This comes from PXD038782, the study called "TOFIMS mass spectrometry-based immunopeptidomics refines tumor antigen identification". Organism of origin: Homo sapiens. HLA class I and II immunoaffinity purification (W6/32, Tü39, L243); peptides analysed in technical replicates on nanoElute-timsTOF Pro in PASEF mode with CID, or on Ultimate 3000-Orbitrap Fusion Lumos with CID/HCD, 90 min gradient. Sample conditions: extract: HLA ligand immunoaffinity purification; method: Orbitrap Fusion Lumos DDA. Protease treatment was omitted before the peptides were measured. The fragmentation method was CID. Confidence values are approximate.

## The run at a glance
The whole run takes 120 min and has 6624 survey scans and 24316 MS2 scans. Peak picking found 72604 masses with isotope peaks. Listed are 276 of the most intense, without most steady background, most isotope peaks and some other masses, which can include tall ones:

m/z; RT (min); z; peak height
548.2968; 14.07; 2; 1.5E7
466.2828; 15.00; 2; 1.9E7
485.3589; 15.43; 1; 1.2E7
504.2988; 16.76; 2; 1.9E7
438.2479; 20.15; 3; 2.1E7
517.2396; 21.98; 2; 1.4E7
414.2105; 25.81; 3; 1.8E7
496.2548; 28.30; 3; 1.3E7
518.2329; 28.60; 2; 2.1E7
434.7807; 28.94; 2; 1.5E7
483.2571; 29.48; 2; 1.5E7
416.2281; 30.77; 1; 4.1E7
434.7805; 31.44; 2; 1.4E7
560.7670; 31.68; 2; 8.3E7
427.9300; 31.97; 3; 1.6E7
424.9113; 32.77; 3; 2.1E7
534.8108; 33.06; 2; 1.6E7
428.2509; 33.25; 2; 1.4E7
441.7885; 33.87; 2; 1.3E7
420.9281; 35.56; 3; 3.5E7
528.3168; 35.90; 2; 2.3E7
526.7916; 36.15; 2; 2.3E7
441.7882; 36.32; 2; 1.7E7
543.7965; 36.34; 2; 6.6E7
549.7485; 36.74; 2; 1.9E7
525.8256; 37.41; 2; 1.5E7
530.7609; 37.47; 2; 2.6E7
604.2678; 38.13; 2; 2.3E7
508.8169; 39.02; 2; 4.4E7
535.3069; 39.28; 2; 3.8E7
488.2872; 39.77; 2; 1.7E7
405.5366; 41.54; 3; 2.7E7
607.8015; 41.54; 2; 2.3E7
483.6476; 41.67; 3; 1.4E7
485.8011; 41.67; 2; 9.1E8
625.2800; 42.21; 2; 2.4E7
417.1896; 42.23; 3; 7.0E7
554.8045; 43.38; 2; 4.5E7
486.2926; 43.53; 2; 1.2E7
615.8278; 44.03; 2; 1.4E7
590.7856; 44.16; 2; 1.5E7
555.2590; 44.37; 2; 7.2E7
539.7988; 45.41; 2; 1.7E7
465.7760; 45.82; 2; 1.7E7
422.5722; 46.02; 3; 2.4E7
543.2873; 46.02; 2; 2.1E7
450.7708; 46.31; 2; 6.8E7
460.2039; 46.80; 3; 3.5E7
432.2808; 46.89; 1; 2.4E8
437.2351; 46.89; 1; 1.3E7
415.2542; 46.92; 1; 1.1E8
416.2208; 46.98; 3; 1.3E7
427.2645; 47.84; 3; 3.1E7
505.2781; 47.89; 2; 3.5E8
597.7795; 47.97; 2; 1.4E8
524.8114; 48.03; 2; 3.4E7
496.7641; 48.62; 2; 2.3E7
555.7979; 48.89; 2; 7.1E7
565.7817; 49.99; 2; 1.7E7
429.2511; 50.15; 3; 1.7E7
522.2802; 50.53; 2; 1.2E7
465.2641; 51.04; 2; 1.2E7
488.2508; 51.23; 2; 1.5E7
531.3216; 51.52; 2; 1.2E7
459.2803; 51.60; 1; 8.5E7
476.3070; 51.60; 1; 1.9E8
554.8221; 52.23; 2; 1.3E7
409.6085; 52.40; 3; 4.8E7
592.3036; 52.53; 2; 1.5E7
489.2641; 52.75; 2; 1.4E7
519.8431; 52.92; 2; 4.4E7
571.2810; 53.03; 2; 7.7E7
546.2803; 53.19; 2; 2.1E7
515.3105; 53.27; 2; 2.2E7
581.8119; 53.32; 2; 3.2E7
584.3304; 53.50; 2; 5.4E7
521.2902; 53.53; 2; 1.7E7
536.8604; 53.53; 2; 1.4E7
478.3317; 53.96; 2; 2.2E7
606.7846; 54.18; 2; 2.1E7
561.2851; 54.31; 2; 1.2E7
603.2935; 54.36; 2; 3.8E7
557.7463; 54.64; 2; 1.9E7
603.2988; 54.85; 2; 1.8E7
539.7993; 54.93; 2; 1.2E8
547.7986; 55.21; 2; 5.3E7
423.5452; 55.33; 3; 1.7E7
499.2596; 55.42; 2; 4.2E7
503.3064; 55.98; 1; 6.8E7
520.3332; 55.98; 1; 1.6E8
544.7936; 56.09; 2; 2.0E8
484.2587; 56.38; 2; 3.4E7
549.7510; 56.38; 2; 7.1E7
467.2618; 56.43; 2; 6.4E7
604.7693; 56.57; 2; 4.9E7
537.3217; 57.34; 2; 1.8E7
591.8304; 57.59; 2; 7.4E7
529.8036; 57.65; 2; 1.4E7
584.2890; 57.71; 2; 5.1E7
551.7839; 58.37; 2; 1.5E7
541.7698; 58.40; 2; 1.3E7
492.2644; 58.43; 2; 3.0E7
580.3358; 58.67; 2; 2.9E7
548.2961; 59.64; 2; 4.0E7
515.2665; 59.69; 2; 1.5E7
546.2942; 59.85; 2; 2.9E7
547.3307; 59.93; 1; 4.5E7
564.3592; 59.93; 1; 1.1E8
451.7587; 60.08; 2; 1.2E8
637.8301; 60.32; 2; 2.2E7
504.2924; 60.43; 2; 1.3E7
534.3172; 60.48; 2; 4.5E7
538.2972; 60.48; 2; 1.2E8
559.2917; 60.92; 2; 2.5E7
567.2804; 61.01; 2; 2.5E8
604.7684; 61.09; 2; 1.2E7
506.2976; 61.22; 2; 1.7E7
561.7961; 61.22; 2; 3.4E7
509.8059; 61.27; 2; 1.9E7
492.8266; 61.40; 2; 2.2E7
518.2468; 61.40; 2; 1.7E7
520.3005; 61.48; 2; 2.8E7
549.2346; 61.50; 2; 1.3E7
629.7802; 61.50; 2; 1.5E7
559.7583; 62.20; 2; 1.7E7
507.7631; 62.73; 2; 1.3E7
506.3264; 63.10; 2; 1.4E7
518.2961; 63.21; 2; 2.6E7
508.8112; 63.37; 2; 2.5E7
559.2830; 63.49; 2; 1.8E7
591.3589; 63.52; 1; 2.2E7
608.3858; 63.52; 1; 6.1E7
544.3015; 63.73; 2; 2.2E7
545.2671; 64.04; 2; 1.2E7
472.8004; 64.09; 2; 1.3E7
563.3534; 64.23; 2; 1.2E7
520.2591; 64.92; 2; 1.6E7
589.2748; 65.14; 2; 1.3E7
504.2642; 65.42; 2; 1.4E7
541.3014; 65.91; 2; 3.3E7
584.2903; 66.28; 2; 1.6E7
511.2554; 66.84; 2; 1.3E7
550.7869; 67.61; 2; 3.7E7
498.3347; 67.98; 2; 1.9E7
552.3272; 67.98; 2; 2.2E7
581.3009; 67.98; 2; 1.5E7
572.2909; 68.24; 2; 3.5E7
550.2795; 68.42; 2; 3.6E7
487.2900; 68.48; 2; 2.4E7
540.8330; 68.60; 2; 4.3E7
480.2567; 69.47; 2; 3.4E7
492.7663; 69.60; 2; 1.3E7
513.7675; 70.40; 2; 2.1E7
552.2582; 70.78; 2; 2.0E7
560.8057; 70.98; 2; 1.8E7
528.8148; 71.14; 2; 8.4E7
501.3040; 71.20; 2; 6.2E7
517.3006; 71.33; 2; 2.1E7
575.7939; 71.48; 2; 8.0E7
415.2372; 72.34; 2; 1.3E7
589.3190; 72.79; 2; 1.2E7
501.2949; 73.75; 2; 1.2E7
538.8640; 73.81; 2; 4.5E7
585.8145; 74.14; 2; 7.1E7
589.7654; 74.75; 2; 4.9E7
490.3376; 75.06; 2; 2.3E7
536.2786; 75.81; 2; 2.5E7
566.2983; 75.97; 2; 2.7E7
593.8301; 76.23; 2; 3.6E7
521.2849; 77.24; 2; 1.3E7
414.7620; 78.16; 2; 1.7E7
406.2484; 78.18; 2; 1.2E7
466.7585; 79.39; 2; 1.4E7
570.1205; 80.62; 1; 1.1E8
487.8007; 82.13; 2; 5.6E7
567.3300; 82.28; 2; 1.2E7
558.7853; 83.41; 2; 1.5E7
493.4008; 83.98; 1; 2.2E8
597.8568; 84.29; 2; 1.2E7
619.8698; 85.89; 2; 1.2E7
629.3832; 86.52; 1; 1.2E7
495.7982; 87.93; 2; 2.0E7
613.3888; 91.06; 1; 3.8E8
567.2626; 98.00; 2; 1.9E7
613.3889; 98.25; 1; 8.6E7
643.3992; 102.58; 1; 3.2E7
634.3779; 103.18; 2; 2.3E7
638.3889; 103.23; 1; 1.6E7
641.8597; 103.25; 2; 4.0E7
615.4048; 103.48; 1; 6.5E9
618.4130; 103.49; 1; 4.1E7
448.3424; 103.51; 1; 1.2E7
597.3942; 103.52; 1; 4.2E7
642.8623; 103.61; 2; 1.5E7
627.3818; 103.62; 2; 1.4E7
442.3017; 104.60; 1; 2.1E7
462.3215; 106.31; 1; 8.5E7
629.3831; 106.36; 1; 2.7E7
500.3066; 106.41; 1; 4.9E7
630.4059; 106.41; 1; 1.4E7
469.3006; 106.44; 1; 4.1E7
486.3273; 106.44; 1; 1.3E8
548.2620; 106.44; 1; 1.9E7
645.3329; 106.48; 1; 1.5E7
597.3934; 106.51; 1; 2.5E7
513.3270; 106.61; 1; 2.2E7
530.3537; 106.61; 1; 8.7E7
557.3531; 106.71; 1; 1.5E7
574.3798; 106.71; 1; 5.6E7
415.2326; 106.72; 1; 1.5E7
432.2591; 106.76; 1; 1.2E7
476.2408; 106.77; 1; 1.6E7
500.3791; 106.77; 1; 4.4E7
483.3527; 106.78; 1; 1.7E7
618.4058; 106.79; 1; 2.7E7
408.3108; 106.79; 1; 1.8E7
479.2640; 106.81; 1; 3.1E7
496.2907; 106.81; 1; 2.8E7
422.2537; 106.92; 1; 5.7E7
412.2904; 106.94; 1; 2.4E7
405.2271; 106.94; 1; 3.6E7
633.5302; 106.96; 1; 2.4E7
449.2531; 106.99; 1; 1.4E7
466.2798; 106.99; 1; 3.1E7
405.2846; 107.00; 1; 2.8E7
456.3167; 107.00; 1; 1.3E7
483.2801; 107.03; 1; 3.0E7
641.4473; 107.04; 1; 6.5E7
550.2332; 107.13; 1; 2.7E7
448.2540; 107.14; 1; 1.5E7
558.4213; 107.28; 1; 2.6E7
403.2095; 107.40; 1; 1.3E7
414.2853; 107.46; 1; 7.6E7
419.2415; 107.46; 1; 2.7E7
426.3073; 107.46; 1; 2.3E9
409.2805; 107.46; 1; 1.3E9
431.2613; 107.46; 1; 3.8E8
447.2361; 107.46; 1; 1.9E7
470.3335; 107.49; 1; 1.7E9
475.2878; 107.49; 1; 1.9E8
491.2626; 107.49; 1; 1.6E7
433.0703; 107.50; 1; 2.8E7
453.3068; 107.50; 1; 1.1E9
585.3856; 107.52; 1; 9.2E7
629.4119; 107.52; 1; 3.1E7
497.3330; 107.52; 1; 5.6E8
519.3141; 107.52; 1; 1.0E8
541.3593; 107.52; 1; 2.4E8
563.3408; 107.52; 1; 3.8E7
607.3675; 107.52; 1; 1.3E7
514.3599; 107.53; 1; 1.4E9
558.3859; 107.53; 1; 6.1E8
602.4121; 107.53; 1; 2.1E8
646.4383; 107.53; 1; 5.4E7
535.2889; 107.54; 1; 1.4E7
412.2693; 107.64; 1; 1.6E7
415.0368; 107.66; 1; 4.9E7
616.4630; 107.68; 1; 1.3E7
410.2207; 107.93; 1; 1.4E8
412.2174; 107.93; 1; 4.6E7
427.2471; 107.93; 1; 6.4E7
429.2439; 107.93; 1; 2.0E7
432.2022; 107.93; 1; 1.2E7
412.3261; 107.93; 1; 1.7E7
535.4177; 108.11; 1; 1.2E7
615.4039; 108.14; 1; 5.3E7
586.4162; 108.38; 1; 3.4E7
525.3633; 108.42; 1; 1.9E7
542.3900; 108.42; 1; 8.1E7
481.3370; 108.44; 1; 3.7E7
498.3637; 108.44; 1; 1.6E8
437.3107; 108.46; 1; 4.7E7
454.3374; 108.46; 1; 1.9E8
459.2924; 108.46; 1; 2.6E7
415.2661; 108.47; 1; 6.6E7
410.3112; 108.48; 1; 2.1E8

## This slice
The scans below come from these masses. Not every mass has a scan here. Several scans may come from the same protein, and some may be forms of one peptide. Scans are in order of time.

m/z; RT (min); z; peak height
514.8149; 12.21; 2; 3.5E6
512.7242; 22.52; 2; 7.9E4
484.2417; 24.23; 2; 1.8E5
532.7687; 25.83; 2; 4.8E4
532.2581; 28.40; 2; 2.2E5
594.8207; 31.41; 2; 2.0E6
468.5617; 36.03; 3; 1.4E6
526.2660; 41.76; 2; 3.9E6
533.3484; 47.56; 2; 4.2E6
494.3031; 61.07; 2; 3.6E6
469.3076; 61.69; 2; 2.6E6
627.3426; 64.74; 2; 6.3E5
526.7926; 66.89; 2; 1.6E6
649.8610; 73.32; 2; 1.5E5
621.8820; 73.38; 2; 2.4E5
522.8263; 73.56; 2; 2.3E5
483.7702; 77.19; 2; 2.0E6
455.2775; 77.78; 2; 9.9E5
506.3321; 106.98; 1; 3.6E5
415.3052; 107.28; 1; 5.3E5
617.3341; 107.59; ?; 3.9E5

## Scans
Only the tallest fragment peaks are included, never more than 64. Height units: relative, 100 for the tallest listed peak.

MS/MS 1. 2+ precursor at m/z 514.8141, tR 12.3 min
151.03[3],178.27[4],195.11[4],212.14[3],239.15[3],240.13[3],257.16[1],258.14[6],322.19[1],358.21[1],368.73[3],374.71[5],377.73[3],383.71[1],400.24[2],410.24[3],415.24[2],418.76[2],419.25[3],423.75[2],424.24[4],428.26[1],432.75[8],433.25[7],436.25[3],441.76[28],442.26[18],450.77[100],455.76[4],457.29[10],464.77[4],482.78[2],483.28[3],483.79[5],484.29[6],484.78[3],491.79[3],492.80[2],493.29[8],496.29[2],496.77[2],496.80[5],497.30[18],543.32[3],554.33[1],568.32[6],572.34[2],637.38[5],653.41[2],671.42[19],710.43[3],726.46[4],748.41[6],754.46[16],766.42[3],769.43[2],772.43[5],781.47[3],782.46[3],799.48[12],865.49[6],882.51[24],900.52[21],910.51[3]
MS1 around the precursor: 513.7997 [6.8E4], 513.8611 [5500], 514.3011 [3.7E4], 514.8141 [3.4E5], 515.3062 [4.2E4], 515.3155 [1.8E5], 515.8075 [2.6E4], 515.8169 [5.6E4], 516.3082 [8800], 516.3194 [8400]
Fragment annotation: 450.77 -> y8 2+, 441.76 -> b8 2+, 882.51 -> b8, 900.52 -> y8, 671.42 -> y6, 442.26 -> y8-NH3 2+, 799.48 -> y7, 432.75 -> b8-H2O 2+, 433.25 -> b8-NH3 2+, 865.49 -> b8-NH3, 212.14 -> b2-H2O, 781.47 -> y7-H2O, 782.46 -> y7-NH3, 400.24 -> y7 2+, 769.43 -> b7, 653.41 -> y6-H2O, 358.21 -> b3, 428.26 -> int RSAL
Plausible peptides:
* KTQPRSALK [0.99]
Protein: Amino acid transporter heavy chain SLC3A1 (SLC3A1, Q07837)

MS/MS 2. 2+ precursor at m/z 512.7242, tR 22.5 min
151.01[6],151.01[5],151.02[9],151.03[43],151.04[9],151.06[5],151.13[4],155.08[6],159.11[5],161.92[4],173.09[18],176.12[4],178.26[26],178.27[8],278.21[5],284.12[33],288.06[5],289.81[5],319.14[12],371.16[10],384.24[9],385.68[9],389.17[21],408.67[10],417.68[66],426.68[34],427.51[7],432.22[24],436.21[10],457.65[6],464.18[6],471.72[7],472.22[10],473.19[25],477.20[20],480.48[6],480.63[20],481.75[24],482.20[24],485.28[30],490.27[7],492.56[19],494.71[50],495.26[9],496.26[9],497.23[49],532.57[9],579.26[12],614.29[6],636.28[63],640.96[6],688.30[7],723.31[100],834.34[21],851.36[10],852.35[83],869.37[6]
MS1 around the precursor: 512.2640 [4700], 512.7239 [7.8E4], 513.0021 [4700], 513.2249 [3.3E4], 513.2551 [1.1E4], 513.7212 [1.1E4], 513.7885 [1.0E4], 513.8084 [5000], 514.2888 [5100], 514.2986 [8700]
Fragment annotation: 723.31 -> y6, 852.35 -> y7, 417.68 -> y7-H2O 2+, 636.28 -> y5, 426.68 -> y7 2+, 284.12 -> b3-H2O, 432.22 -> y3, 389.17 -> b4, 834.34 -> y7-H2O, 477.20 -> y8 2+, 173.09 -> b2, 319.14 -> y2, 579.26 -> y4, 851.36 -> b8-H2O, 371.16 -> b4-H2O, 688.30 -> b7-H2O, 869.37 -> b8, 155.08 -> b2-H2O
Plausible peptides:
* ATESGM[+15.9949]LYH [0.99]
Protein: Nuclear pore complex protein Nup88 (NUP88, Q99567)

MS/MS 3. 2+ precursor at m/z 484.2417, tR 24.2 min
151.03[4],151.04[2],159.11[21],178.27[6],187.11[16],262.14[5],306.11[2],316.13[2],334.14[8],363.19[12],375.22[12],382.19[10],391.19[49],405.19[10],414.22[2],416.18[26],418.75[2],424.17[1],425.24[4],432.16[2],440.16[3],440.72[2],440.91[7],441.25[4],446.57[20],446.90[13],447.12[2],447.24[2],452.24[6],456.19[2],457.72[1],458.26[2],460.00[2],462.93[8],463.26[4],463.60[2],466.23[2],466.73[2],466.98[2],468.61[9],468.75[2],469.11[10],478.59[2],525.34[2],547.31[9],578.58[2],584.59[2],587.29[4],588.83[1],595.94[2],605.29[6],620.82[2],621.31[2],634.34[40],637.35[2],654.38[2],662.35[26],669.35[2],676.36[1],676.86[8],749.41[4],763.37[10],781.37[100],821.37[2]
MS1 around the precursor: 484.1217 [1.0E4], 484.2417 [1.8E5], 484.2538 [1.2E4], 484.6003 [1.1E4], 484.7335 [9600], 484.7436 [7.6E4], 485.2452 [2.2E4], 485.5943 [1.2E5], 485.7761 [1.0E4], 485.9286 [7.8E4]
Fragment annotation: 781.37 -> y7, 391.19 -> y7 2+, 634.34 -> y6, 159.11 -> a2, 187.11 -> b2, 363.19 -> y3, 382.19 -> y7-H2O 2+, 763.37 -> y7-H2O, 547.31 -> y5, 334.14 -> b3, 605.29 -> b6, 452.24 -> parent-CH4SO 2+, 262.14 -> y2, 587.29 -> b6-H2O, 458.26 -> y4-H2O, 306.11 -> int M[+15.9949]SA, 440.72 -> y8 2+, 316.13 -> b3-H2O, 821.37 -> b8
Plausible peptides:
* SVM[+15.9949]SALTDK [0.99]
Protein: Phospholipase A and acyltransferase 3 (PLAAT3, P53816)

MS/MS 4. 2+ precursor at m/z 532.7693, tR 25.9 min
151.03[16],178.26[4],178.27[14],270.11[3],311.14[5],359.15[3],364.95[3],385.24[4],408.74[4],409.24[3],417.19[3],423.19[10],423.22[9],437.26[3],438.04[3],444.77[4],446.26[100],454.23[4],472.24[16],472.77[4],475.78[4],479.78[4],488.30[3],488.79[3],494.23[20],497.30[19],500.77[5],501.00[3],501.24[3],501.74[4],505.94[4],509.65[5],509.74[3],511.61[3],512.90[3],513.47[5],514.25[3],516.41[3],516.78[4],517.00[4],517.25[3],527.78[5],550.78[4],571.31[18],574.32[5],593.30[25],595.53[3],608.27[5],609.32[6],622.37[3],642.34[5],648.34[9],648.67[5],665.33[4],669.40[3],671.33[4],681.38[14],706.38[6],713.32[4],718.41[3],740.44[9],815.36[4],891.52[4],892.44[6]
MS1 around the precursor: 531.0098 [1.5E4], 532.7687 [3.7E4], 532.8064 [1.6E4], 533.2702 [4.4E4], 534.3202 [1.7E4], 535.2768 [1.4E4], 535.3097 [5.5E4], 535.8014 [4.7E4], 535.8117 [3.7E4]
Fragment annotation: 593.30 -> y5, 494.23 -> y4, 571.31 -> b6, 472.24 -> b5, 423.19 -> y3, 706.38 -> y6, 892.44 -> y8, 642.34 -> b7, 500.77 -> parent-CH4SO 2+, 454.23 -> b5-H2O, 270.11 -> b3-H2O, 359.15 -> b4
Plausible peptides:
* ATDALVAM[+15.9949]EK [0.99]
Protein: RNA-splicing ligase RtcB homolog (RTCB, Q9Y3I0)

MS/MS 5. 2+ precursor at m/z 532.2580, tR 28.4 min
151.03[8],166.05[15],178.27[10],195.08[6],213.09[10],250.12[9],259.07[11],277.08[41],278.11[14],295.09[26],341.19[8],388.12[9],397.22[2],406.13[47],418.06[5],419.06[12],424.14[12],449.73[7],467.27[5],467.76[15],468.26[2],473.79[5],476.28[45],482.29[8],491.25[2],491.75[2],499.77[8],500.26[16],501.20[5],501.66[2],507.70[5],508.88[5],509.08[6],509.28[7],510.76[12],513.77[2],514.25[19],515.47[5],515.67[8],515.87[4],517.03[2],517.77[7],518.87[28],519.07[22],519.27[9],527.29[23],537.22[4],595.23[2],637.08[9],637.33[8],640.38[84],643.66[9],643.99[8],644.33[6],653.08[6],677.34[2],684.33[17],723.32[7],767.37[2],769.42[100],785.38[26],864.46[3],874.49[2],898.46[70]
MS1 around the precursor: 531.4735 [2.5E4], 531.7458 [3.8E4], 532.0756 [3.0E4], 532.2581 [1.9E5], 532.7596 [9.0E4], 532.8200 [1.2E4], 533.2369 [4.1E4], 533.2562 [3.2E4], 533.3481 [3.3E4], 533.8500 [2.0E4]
Fragment annotation: 769.42 -> b7, 640.38 -> b6, 898.46 -> b8, 406.13 -> y3-H2O, 277.08 -> y2-H2O, 295.09 -> y2, 527.29 -> b5, 500.26 -> parent-CH4SO 2+, 166.05 -> y1, 424.14 -> y3, 341.19 -> b3, 509.28 -> b5-H2O, 449.73 -> b8 2+, 723.32 -> y6, 537.22 -> y4
Plausible peptides:
* SPRSVLEEM[+15.9949] [0.99]
Protein: AP-1 complex subunit sigma-1A (AP1S1, P61966)

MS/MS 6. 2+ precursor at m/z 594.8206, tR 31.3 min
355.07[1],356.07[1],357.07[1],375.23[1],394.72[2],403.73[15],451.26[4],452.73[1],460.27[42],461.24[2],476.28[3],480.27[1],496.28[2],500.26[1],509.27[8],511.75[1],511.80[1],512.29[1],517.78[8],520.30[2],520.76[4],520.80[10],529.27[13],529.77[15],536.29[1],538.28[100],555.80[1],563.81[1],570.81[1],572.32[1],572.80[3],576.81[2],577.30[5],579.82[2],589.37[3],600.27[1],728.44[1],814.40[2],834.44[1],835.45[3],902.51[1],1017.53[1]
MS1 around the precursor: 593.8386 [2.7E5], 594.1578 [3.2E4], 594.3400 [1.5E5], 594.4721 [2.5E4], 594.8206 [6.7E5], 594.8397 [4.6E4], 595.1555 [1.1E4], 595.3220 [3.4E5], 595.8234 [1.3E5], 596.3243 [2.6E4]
Fragment annotation: 460.27 -> y8 2+, 529.27 -> b10 2+, 517.78 -> y9 2+, 509.27 -> y9-NH3 2+, 520.76 -> b10-NH3 2+, 451.26 -> y8-H2O 2+, 476.28 -> y4, 589.37 -> y5, 814.40 -> b8, 600.27 -> b6, 902.51 -> y8-NH3, 1017.53 -> y9-NH3, 728.44 -> y6-NH3, 375.23 -> y3
Plausible peptides:
* GPDSSRLTSRL [0.99]
Protein: Amino acid transporter heavy chain SLC3A1 (SLC3A1, Q07837)

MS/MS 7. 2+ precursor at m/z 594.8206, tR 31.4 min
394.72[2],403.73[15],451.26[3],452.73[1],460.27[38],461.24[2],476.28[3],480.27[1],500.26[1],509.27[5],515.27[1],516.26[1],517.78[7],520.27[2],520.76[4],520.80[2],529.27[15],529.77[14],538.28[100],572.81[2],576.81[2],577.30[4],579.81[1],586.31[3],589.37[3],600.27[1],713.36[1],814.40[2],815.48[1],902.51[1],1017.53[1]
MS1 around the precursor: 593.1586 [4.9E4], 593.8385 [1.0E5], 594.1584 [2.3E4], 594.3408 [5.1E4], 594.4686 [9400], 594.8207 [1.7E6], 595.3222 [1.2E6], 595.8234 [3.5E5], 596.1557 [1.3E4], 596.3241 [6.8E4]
Same precursor as scan 6 and at about the same time. The peaks in common include scan 6's b6, b8, b10 2+, y4, y5, y8 2+ and y9 2+.
Fragment annotation: 460.27 -> y8 2+, 529.27 -> b10 2+, 517.78 -> y9 2+, 509.27 -> y9-NH3 2+, 520.76 -> b10-NH3 2+, 476.28 -> y4, 589.37 -> y5, 451.26 -> y8-H2O 2+, 586.31 -> parent-NH3 2+, 814.40 -> b8, 520.27 -> b10-H2O 2+, 902.51 -> y8-NH3, 815.48 -> y7-NH3, 1017.53 -> y9-NH3, 713.36 -> b7, 600.27 -> b6
Plausible peptides:
* GPDSSRLTSRL [0.99]
Protein: Amino acid transporter heavy chain SLC3A1 (SLC3A1, Q07837)

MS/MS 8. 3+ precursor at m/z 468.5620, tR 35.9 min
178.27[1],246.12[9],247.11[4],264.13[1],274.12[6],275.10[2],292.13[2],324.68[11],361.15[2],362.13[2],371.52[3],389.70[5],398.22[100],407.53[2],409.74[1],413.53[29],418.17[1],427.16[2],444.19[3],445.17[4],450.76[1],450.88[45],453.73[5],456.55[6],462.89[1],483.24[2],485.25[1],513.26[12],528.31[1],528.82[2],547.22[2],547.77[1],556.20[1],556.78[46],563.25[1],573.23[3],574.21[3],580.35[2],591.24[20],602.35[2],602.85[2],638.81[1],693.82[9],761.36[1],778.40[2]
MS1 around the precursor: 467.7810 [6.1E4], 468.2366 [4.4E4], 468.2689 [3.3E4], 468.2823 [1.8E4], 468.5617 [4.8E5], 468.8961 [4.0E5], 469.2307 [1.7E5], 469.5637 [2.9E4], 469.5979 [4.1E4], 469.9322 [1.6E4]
Fragment annotation: 398.22 -> y6 2+, 556.78 -> y9 2+, 591.24 -> b5-H2O, 513.26 -> y8 2+, 274.12 -> b2-H2O, 453.73 -> y7-H2O 2+, 389.70 -> y6-NH3 2+, 371.52 -> y9 3+, 275.10 -> b2-NH3, 362.13 -> b3-NH3, 361.15 -> b3-H2O, 292.13 -> b2, 778.40 -> y6-NH3, 485.25 -> y3, 547.77 -> y9-H2O 2+, 264.13 -> a2
Plausible peptides:
* QYSTEPGRYRF [0.90]
Protein: Amino acid transporter heavy chain SLC3A1 (SLC3A1, Q07837)

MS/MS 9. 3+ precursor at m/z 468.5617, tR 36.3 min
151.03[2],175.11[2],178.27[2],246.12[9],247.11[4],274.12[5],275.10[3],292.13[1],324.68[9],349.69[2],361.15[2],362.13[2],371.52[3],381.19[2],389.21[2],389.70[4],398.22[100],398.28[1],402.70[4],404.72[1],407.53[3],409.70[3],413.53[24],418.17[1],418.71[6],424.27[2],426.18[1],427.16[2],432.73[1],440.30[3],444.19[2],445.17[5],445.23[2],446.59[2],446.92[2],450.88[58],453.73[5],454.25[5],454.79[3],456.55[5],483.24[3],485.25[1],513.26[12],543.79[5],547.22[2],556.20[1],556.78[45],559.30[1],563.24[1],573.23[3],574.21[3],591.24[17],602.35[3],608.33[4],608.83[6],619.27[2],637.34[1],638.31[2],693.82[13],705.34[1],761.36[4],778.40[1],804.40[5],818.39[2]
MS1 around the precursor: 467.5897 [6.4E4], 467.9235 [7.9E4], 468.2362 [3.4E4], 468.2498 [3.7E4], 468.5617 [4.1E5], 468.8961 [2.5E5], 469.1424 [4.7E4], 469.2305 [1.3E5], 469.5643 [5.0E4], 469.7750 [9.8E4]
Same precursor as scan 8 and at about the same time. The peaks in common include scan 8's b2, y3, y6 2+, y8 2+, y9 2+ and y9 3+.
Fragment annotation: 398.22 -> y6 2+, 556.78 -> y9 2+, 591.24 -> b5-H2O, 513.26 -> y8 2+, 274.12 -> b2-H2O, 453.73 -> y7-H2O 2+, 389.70 -> y6-NH3 2+, 275.10 -> b2-NH3, 371.52 -> y9 3+, 638.31 -> y10 2+, 362.13 -> b3-NH3, 361.15 -> b3-H2O, 349.69 -> y5 2+, 292.13 -> b2, 778.40 -> y6-NH3, 485.25 -> y3
Plausible peptides:
* QYSTEPGRYRF [0.99]
Protein: Amino acid transporter heavy chain SLC3A1 (SLC3A1, Q07837)

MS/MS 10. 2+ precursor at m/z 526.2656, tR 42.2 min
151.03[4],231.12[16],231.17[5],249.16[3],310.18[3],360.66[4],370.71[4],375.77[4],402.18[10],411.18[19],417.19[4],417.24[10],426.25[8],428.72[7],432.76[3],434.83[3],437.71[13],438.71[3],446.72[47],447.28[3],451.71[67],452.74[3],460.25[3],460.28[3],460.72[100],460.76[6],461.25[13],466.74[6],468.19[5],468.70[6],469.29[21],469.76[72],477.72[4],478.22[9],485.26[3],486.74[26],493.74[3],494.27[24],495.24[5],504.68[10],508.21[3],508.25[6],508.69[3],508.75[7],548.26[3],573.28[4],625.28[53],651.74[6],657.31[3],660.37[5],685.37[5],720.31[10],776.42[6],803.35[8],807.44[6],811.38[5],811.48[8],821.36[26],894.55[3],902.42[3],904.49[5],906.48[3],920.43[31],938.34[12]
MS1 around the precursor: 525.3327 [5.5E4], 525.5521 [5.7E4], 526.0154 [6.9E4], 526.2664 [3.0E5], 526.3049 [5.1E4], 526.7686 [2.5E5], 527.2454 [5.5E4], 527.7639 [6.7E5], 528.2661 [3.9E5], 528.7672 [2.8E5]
Fragment annotation: 460.72 -> b8 2+, 451.71 -> b8-H2O 2+, 920.43 -> b8, 821.36 -> b7, 494.27 -> parent-CH4SO 2+, 411.18 -> b7 2+, 402.18 -> b7-H2O 2+, 720.31 -> b6, 803.35 -> b7-H2O, 807.44 -> y7, 904.49 -> y8, 231.17 -> y2, 660.37 -> y6, 573.28 -> int PFRGD, 360.66 -> b6 2+, 902.42 -> b8-H2O, 548.26 -> b4
Plausible peptides:
* M[+15.9949]PFRGDTVI [0.99]
Protein: Tubulin-specific chaperone D (TBCD, Q9BTW9)

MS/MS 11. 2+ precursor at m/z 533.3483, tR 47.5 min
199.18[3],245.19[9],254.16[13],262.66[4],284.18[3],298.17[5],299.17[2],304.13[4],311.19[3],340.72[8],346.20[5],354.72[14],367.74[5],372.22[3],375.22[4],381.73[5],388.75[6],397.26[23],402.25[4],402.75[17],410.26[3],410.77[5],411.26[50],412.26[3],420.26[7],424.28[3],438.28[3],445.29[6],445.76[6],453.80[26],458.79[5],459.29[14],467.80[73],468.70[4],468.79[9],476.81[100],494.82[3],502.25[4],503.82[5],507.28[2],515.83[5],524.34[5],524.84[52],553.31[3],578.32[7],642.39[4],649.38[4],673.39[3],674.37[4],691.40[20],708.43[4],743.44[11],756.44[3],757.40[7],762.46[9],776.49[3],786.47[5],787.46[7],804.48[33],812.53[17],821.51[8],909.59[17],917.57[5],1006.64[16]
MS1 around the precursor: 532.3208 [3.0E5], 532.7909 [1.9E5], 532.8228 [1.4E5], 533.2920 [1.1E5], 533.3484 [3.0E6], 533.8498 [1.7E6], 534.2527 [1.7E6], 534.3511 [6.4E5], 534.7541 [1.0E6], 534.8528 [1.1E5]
Fragment annotation: 467.80 -> b8 2+, 524.84 -> parent-NH3 2+, 411.26 -> b7 2+, 804.48 -> b7-NH3, 691.40 -> b6-NH3, 402.75 -> b7-NH3 2+, 909.59 -> y8, 812.53 -> y7, 459.29 -> b8-NH3 2+, 354.72 -> b6 2+, 254.16 -> b2, 245.19 -> y2, 821.51 -> b7, 578.32 -> b5-NH3, 917.57 -> b8-NH3, 458.79 -> b8-H2O 2+, 298.17 -> b5 2+, 524.34 -> parent-H2O 2+, 346.20 -> b6-NH3 2+, 708.43 -> b6, 262.66 -> b4 2+, 402.25 -> b7-H2O 2+, 410.26 -> b3, 412.26 -> int NALL, 507.28 -> b4-NH3, 299.17 -> int NAL
Plausible peptides:
* RPRNALLLL [0.99]
Protein: N-sulphoglucosamine sulphohydrolase (SGSH, P51688)

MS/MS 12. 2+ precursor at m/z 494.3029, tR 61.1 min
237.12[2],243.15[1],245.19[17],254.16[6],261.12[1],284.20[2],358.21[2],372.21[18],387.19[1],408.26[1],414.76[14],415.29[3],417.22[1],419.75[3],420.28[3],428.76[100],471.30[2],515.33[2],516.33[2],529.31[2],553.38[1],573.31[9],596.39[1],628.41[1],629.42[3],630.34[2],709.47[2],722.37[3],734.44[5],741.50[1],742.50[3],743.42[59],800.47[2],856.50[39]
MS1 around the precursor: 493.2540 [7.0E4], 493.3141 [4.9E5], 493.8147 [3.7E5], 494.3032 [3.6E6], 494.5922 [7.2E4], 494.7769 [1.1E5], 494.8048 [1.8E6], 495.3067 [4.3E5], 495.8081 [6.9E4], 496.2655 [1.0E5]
Fragment annotation: 428.76 -> b8 2+, 743.42 -> b7, 856.50 -> b8, 372.21 -> b7 2+, 245.19 -> y2, 573.31 -> b5, 254.16 -> b2, 734.44 -> y7, 415.29 -> y4, 419.75 -> b8-H2O 2+, 630.34 -> b6, 284.20 -> int GLL, 417.22 -> b3, 261.12 -> int PY
Plausible peptides:
* RPYGVGLLI [0.99]
Protein: Proteasome subunit alpha type-1 (PSMA1, P25786)

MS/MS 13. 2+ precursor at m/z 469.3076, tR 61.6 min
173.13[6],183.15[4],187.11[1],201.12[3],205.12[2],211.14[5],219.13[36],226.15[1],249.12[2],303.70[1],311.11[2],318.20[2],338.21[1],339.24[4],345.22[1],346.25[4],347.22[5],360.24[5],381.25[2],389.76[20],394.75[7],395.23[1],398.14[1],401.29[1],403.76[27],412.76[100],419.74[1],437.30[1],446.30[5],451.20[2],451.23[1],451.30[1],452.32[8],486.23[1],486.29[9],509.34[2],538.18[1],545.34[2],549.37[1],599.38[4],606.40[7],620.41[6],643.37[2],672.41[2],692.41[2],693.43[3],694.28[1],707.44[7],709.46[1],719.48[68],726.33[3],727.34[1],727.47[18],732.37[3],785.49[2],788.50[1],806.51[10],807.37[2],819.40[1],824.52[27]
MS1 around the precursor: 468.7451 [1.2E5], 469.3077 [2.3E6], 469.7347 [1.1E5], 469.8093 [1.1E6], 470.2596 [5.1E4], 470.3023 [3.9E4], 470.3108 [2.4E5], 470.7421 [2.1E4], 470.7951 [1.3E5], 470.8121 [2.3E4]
Fragment annotation: 412.76 -> y8 2+, 719.48 -> b7, 219.13 -> y2, 403.76 -> y8-H2O 2+, 824.52 -> y8, 727.47 -> y7, 806.51 -> y8-H2O, 606.40 -> b6, 211.14 -> b2, 360.24 -> b7 2+, 599.38 -> y6, 183.15 -> a2, 339.24 -> b3, 201.12 -> y2-H2O, 381.25 -> int GPIL, 226.15 -> int PK, 709.46 -> y7-H2O, 303.70 -> b6 2+
Plausible peptides:
* LPKGPILLS [0.90]

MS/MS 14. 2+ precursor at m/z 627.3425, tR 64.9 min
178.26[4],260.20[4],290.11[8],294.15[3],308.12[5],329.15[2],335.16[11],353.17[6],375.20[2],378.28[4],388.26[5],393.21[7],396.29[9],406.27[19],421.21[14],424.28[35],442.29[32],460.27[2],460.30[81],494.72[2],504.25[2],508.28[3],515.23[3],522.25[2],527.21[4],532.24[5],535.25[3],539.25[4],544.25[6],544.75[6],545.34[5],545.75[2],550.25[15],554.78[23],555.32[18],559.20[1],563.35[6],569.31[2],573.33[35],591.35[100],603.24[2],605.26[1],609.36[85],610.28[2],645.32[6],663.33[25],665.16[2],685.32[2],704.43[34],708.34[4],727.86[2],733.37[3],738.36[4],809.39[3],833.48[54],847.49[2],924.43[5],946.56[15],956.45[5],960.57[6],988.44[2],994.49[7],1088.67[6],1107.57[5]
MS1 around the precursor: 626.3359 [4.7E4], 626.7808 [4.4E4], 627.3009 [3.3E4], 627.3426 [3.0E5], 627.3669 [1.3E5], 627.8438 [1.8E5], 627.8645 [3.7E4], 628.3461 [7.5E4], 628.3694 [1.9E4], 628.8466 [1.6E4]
Fragment annotation: 591.35 -> y5, 833.48 -> y7, 704.43 -> y6, 663.33 -> b6, 555.32 -> y9 2+, 550.25 -> b5, 946.56 -> y8, 421.21 -> b4, 290.11 -> b3-H2O, 393.21 -> a4, 994.49 -> b9, 645.32 -> b6-H2O, 532.24 -> b5-H2O, 1107.57 -> b10, 308.12 -> b3, 260.20 -> y2, 522.25 -> a5
Plausible peptides:
* GSYIELPAYLK [0.99]
Protein: Lysosomal-associated transmembrane protein 5 (LAPTM5, Q13571)

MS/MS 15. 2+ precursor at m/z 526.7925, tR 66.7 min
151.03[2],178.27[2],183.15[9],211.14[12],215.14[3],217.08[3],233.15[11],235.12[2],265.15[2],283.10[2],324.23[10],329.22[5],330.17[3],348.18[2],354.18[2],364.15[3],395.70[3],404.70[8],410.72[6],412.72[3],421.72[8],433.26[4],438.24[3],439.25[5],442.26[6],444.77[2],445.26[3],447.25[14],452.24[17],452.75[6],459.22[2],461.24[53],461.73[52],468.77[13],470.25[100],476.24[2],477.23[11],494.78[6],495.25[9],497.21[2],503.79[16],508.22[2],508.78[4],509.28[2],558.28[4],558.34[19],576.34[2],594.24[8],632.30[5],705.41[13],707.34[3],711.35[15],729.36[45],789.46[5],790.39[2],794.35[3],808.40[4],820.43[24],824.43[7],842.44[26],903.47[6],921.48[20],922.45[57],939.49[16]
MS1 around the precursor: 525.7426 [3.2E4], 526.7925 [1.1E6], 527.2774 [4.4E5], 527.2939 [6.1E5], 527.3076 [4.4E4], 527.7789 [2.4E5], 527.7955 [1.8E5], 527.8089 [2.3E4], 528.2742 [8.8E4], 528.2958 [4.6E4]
Fragment annotation: 470.25 -> y8 2+, 461.24 -> b8 2+, 729.36 -> y6, 842.44 -> y7, 820.43 -> b7, 921.48 -> b8, 558.34 -> b5, 452.24 -> b8-H2O 2+, 939.49 -> y8, 711.35 -> y6-H2O, 705.41 -> b6, 211.14 -> b2, 477.23 -> y4-H2O, 233.15 -> y2, 324.23 -> b3, 495.25 -> y4, 183.15 -> a2, 421.72 -> y7 2+, 824.43 -> y7-H2O, 410.72 -> b7 2+, 903.47 -> b8-H2O, 632.30 -> y5, 330.17 -> y3-H2O, 217.08 -> int DT, 215.14 -> y2-H2O, 445.26 -> int PLPH, 412.72 -> y7-H2O 2+, 364.15 -> int FDT, 497.21 -> int PHFD, 235.12 -> int PH, 348.18 -> y3
Plausible peptides:
* LPLPHFDTI [0.99]
Protein: Targeting protein for Xklp2 (TPX2, Q9ULW0)

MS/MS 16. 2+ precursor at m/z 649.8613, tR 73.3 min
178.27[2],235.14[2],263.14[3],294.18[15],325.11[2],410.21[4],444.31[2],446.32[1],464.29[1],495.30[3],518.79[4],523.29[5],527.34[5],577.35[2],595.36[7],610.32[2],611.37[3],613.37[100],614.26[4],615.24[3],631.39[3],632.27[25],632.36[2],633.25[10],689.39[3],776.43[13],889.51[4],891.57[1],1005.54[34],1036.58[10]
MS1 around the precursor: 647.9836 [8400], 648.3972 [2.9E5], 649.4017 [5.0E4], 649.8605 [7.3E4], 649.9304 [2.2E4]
Fragment annotation: 1005.54 -> b9, 294.18 -> y2, 776.43 -> y7, 1036.58 -> y9, 523.29 -> b4, 889.51 -> y8, 410.21 -> b3, 518.79 -> y9 2+, 263.14 -> b2, 495.30 -> a4, 689.39 -> y6, 235.14 -> a2, 610.32 -> b5, 464.29 -> y4
Plausible peptides:
* VYFISPQGLKF [0.99]
Protein: Methyl-CpG-binding domain protein 4 (MBD4, O95243)

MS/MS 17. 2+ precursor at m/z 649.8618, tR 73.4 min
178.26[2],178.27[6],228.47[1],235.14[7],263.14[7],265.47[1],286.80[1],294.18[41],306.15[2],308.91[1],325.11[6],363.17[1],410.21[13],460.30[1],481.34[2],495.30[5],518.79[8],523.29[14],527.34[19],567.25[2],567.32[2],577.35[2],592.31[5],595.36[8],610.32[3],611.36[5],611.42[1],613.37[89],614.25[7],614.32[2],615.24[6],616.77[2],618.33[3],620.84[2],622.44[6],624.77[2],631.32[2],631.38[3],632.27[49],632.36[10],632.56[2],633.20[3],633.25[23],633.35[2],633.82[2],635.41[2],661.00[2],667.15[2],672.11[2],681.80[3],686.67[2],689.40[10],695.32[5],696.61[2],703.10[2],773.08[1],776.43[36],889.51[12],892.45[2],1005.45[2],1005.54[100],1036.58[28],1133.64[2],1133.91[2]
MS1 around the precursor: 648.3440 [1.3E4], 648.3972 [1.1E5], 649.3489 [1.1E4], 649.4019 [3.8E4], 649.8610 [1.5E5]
Same precursor as scan 16 and at about the same time. The peaks in common include that scan's b5, b9, y2, y6, y7, y8, y9 and y9 2+.
Fragment annotation: 1005.54 -> b9, 294.18 -> y2, 776.43 -> y7, 1036.58 -> y9, 523.29 -> b4, 410.21 -> b3, 889.51 -> y8, 689.40 -> y6, 518.79 -> y9 2+, 263.14 -> b2, 235.14 -> a2, 495.30 -> a4, 592.31 -> b5-H2O, 610.32 -> b5, 567.32 -> b10 2+, 1133.64 -> b10, 892.45 -> b8
Plausible peptides:
* VYFISPQGLKF [0.99]
Protein: Methyl-CpG-binding domain protein 4 (MBD4, O95243)

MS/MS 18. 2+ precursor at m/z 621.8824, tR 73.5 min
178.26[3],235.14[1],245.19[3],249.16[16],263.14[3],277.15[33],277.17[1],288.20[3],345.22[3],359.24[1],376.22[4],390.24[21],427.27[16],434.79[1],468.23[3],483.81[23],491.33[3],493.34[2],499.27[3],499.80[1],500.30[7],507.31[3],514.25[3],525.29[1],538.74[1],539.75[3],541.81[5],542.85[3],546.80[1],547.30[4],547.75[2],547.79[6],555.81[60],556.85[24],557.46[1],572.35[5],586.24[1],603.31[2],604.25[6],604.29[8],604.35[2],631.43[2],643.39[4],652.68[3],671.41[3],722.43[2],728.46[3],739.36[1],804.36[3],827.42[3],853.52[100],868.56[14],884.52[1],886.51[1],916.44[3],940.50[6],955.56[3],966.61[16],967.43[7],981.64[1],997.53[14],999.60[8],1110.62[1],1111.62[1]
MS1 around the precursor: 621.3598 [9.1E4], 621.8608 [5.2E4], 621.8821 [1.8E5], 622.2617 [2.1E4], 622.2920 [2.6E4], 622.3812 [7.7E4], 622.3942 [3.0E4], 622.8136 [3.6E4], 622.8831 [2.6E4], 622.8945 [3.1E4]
Fragment annotation: 853.52 -> y8, 277.15 -> b2, 483.81 -> y9 2+, 390.24 -> b3, 249.16 -> a2, 966.61 -> y9, 427.27 -> y8 2+, 572.35 -> y5, 643.39 -> y6, 288.20 -> y2, 671.41 -> b6, 955.56 -> b9, 359.24 -> y3, 884.52 -> b8
Plausible peptides:
* IYLPIANVARI [0.99]
Protein: Nuclear transcription factor Y subunit beta (NFYB, P25208)
Likely interfering peptide: DALDVANKIGII, charge 2, m/z 621.36; its peaks: 245.19 -> y2, 514.25 -> b5, 728.46 -> y7, 827.42 -> b8, 940.50 -> b9, 997.53 -> b10, 1110.62 -> b11

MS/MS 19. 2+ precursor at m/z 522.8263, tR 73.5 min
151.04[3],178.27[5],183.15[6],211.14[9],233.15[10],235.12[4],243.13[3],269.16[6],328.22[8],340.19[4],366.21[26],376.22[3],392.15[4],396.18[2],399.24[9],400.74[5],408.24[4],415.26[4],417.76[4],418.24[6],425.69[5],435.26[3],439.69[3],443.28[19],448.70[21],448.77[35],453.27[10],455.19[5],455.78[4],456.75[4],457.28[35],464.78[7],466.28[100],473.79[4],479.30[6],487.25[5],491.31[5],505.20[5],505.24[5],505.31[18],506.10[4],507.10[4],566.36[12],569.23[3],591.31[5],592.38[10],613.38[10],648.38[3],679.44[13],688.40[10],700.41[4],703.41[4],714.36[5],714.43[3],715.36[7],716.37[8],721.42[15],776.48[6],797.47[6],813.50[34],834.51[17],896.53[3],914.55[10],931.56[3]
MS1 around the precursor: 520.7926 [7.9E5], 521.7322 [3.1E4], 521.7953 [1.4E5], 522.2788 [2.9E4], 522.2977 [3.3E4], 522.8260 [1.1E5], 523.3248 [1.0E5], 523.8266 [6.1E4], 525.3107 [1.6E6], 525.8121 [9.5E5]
Fragment annotation: 466.28 -> y8 2+, 457.28 -> b8 2+, 366.21 -> y3, 834.51 -> y7, 721.42 -> y6, 679.44 -> b6, 566.36 -> b5, 592.38 -> y5, 453.27 -> b4, 211.14 -> b2, 479.30 -> y4, 183.15 -> a2, 776.48 -> b7, 269.16 -> y2, 235.12 -> int PH, 340.19 -> int PIE, 417.76 -> y7 2+, 703.41 -> y6-H2O, 243.13 -> int IE, 931.56 -> y8, 435.26 -> b4-H2O
Plausible peptides:
* IPIELIPHI [0.99]
Protein: Centrosomal protein of 170 kDa (CEP170, Q5SW79)

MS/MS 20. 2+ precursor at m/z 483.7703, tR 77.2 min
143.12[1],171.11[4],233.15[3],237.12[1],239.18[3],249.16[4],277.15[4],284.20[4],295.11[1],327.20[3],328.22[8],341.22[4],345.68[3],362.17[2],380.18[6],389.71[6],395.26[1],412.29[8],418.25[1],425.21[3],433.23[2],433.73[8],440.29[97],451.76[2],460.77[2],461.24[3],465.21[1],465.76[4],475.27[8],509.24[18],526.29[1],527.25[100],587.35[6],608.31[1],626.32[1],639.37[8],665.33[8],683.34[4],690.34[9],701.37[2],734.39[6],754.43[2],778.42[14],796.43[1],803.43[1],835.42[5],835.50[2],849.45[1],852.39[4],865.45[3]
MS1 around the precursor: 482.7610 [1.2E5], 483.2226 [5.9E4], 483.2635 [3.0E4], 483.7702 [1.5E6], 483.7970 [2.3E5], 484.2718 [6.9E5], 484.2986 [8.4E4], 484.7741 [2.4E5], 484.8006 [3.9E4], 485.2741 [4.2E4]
Fragment annotation: 527.25 -> y4, 440.29 -> b5, 509.24 -> y4-H2O, 778.42 -> y7-H2O, 665.33 -> y6-H2O, 412.29 -> a5, 734.39 -> b7, 587.35 -> b6, 380.18 -> y3, 341.22 -> b4, 284.20 -> b3, 171.11 -> b2, 683.34 -> y6, 233.15 -> y2, 362.17 -> y3-H2O, 295.11 -> int FM[+15.9949], 608.31 -> y5-H2O, 849.45 -> y8-H2O, 796.43 -> y7, 626.32 -> y5, 143.12 -> a2
Plausible peptides:
* VALGVFM[+15.9949]TI [0.99]
Protein: Galactose-3-O-sulfotransferase 4 (GAL3ST4, Q96RP7)
Likely interfering peptide: VLPESLPVL, charge 2, m/z 483.80; its peaks: 328.22 -> y3, 526.29 -> b5, 639.37 -> b6, 754.43 -> y7

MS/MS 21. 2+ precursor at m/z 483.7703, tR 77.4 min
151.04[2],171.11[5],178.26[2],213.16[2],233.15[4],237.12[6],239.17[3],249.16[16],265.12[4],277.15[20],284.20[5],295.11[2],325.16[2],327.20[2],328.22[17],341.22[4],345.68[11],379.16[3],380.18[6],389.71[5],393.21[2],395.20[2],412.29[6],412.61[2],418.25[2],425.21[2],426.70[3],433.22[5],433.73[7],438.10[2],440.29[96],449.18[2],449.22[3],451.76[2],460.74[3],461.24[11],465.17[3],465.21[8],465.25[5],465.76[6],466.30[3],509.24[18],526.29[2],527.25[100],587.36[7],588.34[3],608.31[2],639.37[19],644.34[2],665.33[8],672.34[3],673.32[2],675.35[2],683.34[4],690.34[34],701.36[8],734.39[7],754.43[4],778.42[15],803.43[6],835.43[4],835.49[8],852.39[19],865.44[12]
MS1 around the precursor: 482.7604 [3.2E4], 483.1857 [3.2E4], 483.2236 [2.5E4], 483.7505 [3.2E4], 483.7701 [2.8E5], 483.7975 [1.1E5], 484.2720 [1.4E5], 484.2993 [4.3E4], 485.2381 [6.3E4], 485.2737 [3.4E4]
The same precursor as scan 20 and at about the same time. Recurring here: that scan's b4, b5, b6, b7, y2, y3, y4 and y6.
Fragment annotation: 527.25 -> y4, 440.29 -> b5, 509.24 -> y4-H2O, 778.42 -> y7-H2O, 665.33 -> y6-H2O, 587.36 -> b6, 734.39 -> b7, 380.18 -> y3, 412.29 -> a5, 284.20 -> b3, 171.11 -> b2, 683.34 -> y6, 341.22 -> b4, 233.15 -> y2, 608.31 -> y5-H2O, 295.11 -> int FM[+15.9949]
Plausible peptides:
* VALGVFM[+15.9949]TI [0.99]
Protein: Galactose-3-O-sulfotransferase 4 (GAL3ST4, Q96RP7)
Likely interfering peptide: VLPESLPVL, charge 2, m/z 483.80; its peaks: 213.16 -> b2, 328.22 -> y3, 526.29 -> b5, 639.37 -> b6, 754.43 -> y7, 835.49 -> b8

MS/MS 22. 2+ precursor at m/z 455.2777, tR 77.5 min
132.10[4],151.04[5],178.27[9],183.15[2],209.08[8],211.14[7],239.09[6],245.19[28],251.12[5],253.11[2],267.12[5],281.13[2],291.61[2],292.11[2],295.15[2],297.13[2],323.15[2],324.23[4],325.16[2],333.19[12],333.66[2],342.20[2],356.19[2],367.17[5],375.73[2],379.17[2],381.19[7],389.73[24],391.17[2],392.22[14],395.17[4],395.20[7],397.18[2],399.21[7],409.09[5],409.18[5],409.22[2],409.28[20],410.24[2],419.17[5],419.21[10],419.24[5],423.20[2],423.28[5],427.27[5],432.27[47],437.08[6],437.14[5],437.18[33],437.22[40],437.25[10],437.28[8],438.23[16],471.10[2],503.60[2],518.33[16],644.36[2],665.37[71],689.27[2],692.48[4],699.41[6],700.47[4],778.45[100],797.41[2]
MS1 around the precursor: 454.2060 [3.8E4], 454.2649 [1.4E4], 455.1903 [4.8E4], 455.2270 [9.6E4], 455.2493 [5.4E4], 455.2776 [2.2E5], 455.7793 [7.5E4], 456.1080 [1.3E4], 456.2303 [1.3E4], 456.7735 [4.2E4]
Fragment annotation: 778.45 -> b7, 665.37 -> b6, 245.19 -> y2, 518.33 -> b5, 392.22 -> y3, 211.14 -> b2, 699.41 -> y6, 423.28 -> parent-CH4SO 2+, 132.10 -> y1, 183.15 -> a2
Plausible peptides:
* LPPPLM[+15.9949]LL [0.45]
* LPPPIM[+15.9949]LI [0.45]
Protein: Heparanase (HPSE, Q9Y251) (or a close relative)

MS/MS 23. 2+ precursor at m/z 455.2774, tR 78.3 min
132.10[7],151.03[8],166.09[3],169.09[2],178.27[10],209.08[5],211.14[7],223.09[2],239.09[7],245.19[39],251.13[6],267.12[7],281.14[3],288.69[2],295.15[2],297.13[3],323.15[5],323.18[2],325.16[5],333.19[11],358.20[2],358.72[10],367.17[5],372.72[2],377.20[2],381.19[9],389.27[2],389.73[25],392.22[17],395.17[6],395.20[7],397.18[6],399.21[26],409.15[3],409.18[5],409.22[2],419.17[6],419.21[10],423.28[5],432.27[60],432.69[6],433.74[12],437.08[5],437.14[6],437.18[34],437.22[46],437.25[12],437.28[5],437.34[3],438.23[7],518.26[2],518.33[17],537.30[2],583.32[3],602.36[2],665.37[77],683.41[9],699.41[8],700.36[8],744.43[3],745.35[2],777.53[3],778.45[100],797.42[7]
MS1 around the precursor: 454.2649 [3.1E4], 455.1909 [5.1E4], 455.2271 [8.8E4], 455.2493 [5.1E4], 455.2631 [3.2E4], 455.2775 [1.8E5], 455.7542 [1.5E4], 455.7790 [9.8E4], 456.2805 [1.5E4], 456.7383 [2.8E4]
Fragment annotation: 778.45 -> b7, 665.37 -> b6, 245.19 -> y2, 518.33 -> b5, 392.22 -> y3, 699.41 -> y6, 211.14 -> b2, 132.10 -> y1, 423.28 -> parent-CH4SO 2+, 602.36 -> y5
Plausible peptides:
* LPPPLM[+15.9949]LL [0.50]
* LPPPIM[+15.9949]LI [0.50]
Protein: Heparanase (HPSE, Q9Y251) (or a close relative)

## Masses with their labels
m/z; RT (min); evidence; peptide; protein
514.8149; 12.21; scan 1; KTQPRSALK; SLC3A1
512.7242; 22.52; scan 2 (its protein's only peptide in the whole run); ATESGM[+15.9949]LYH; NUP88 (rests on one peptide)
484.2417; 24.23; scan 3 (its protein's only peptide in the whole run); SVM[+15.9949]SALTDK; PLAAT3 (rests on one peptide)
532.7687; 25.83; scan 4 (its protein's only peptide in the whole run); ATDALVAM[+15.9949]EK; RTCB (rests on one peptide)
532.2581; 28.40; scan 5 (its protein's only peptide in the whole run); SPRSVLEEM[+15.9949]; AP1S1 (rests on one peptide)
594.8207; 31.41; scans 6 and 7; GPDSSRLTSRL; SLC3A1
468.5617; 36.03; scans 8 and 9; QYSTEPGRYRF; SLC3A1
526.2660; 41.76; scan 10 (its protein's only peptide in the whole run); M[+15.9949]PFRGDTVI; TBCD (rests on one peptide)
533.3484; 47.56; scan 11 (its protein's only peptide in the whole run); RPRNALLLL; SGSH (rests on one peptide)
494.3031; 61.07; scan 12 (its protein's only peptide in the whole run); RPYGVGLLI; PSMA1 (rests on one peptide)
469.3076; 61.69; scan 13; LPKGPILLS; -
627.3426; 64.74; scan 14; GSYIELPAYLK; LAPTM5
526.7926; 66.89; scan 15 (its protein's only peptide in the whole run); LPLPHFDTI; TPX2 (rests on one peptide)
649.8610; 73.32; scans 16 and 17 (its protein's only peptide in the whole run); VYFISPQGLKF; MBD4 (rests on one peptide)
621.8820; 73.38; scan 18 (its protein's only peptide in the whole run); IYLPIANVARI; NFYB (rests on one peptide)
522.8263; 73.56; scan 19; IPIELIPHI; CEP170
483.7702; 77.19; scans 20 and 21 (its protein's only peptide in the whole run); VALGVFM[+15.9949]TI; GAL3ST4 (rests on one peptide)
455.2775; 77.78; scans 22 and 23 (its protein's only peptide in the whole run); LPPPLM[+15.9949]LL (I or L uncertain); HPSE (or a close relative) (rests on one peptide)
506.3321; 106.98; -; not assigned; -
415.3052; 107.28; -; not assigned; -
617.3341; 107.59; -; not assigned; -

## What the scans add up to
- Scans 1, 6, 7, 8 and 9: 3 peptides of Amino acid transporter heavy chain SLC3A1 (SLC3A1, Q07837). These scans cover residues 370-380, 447-457 and 542-550 of its 685 residues.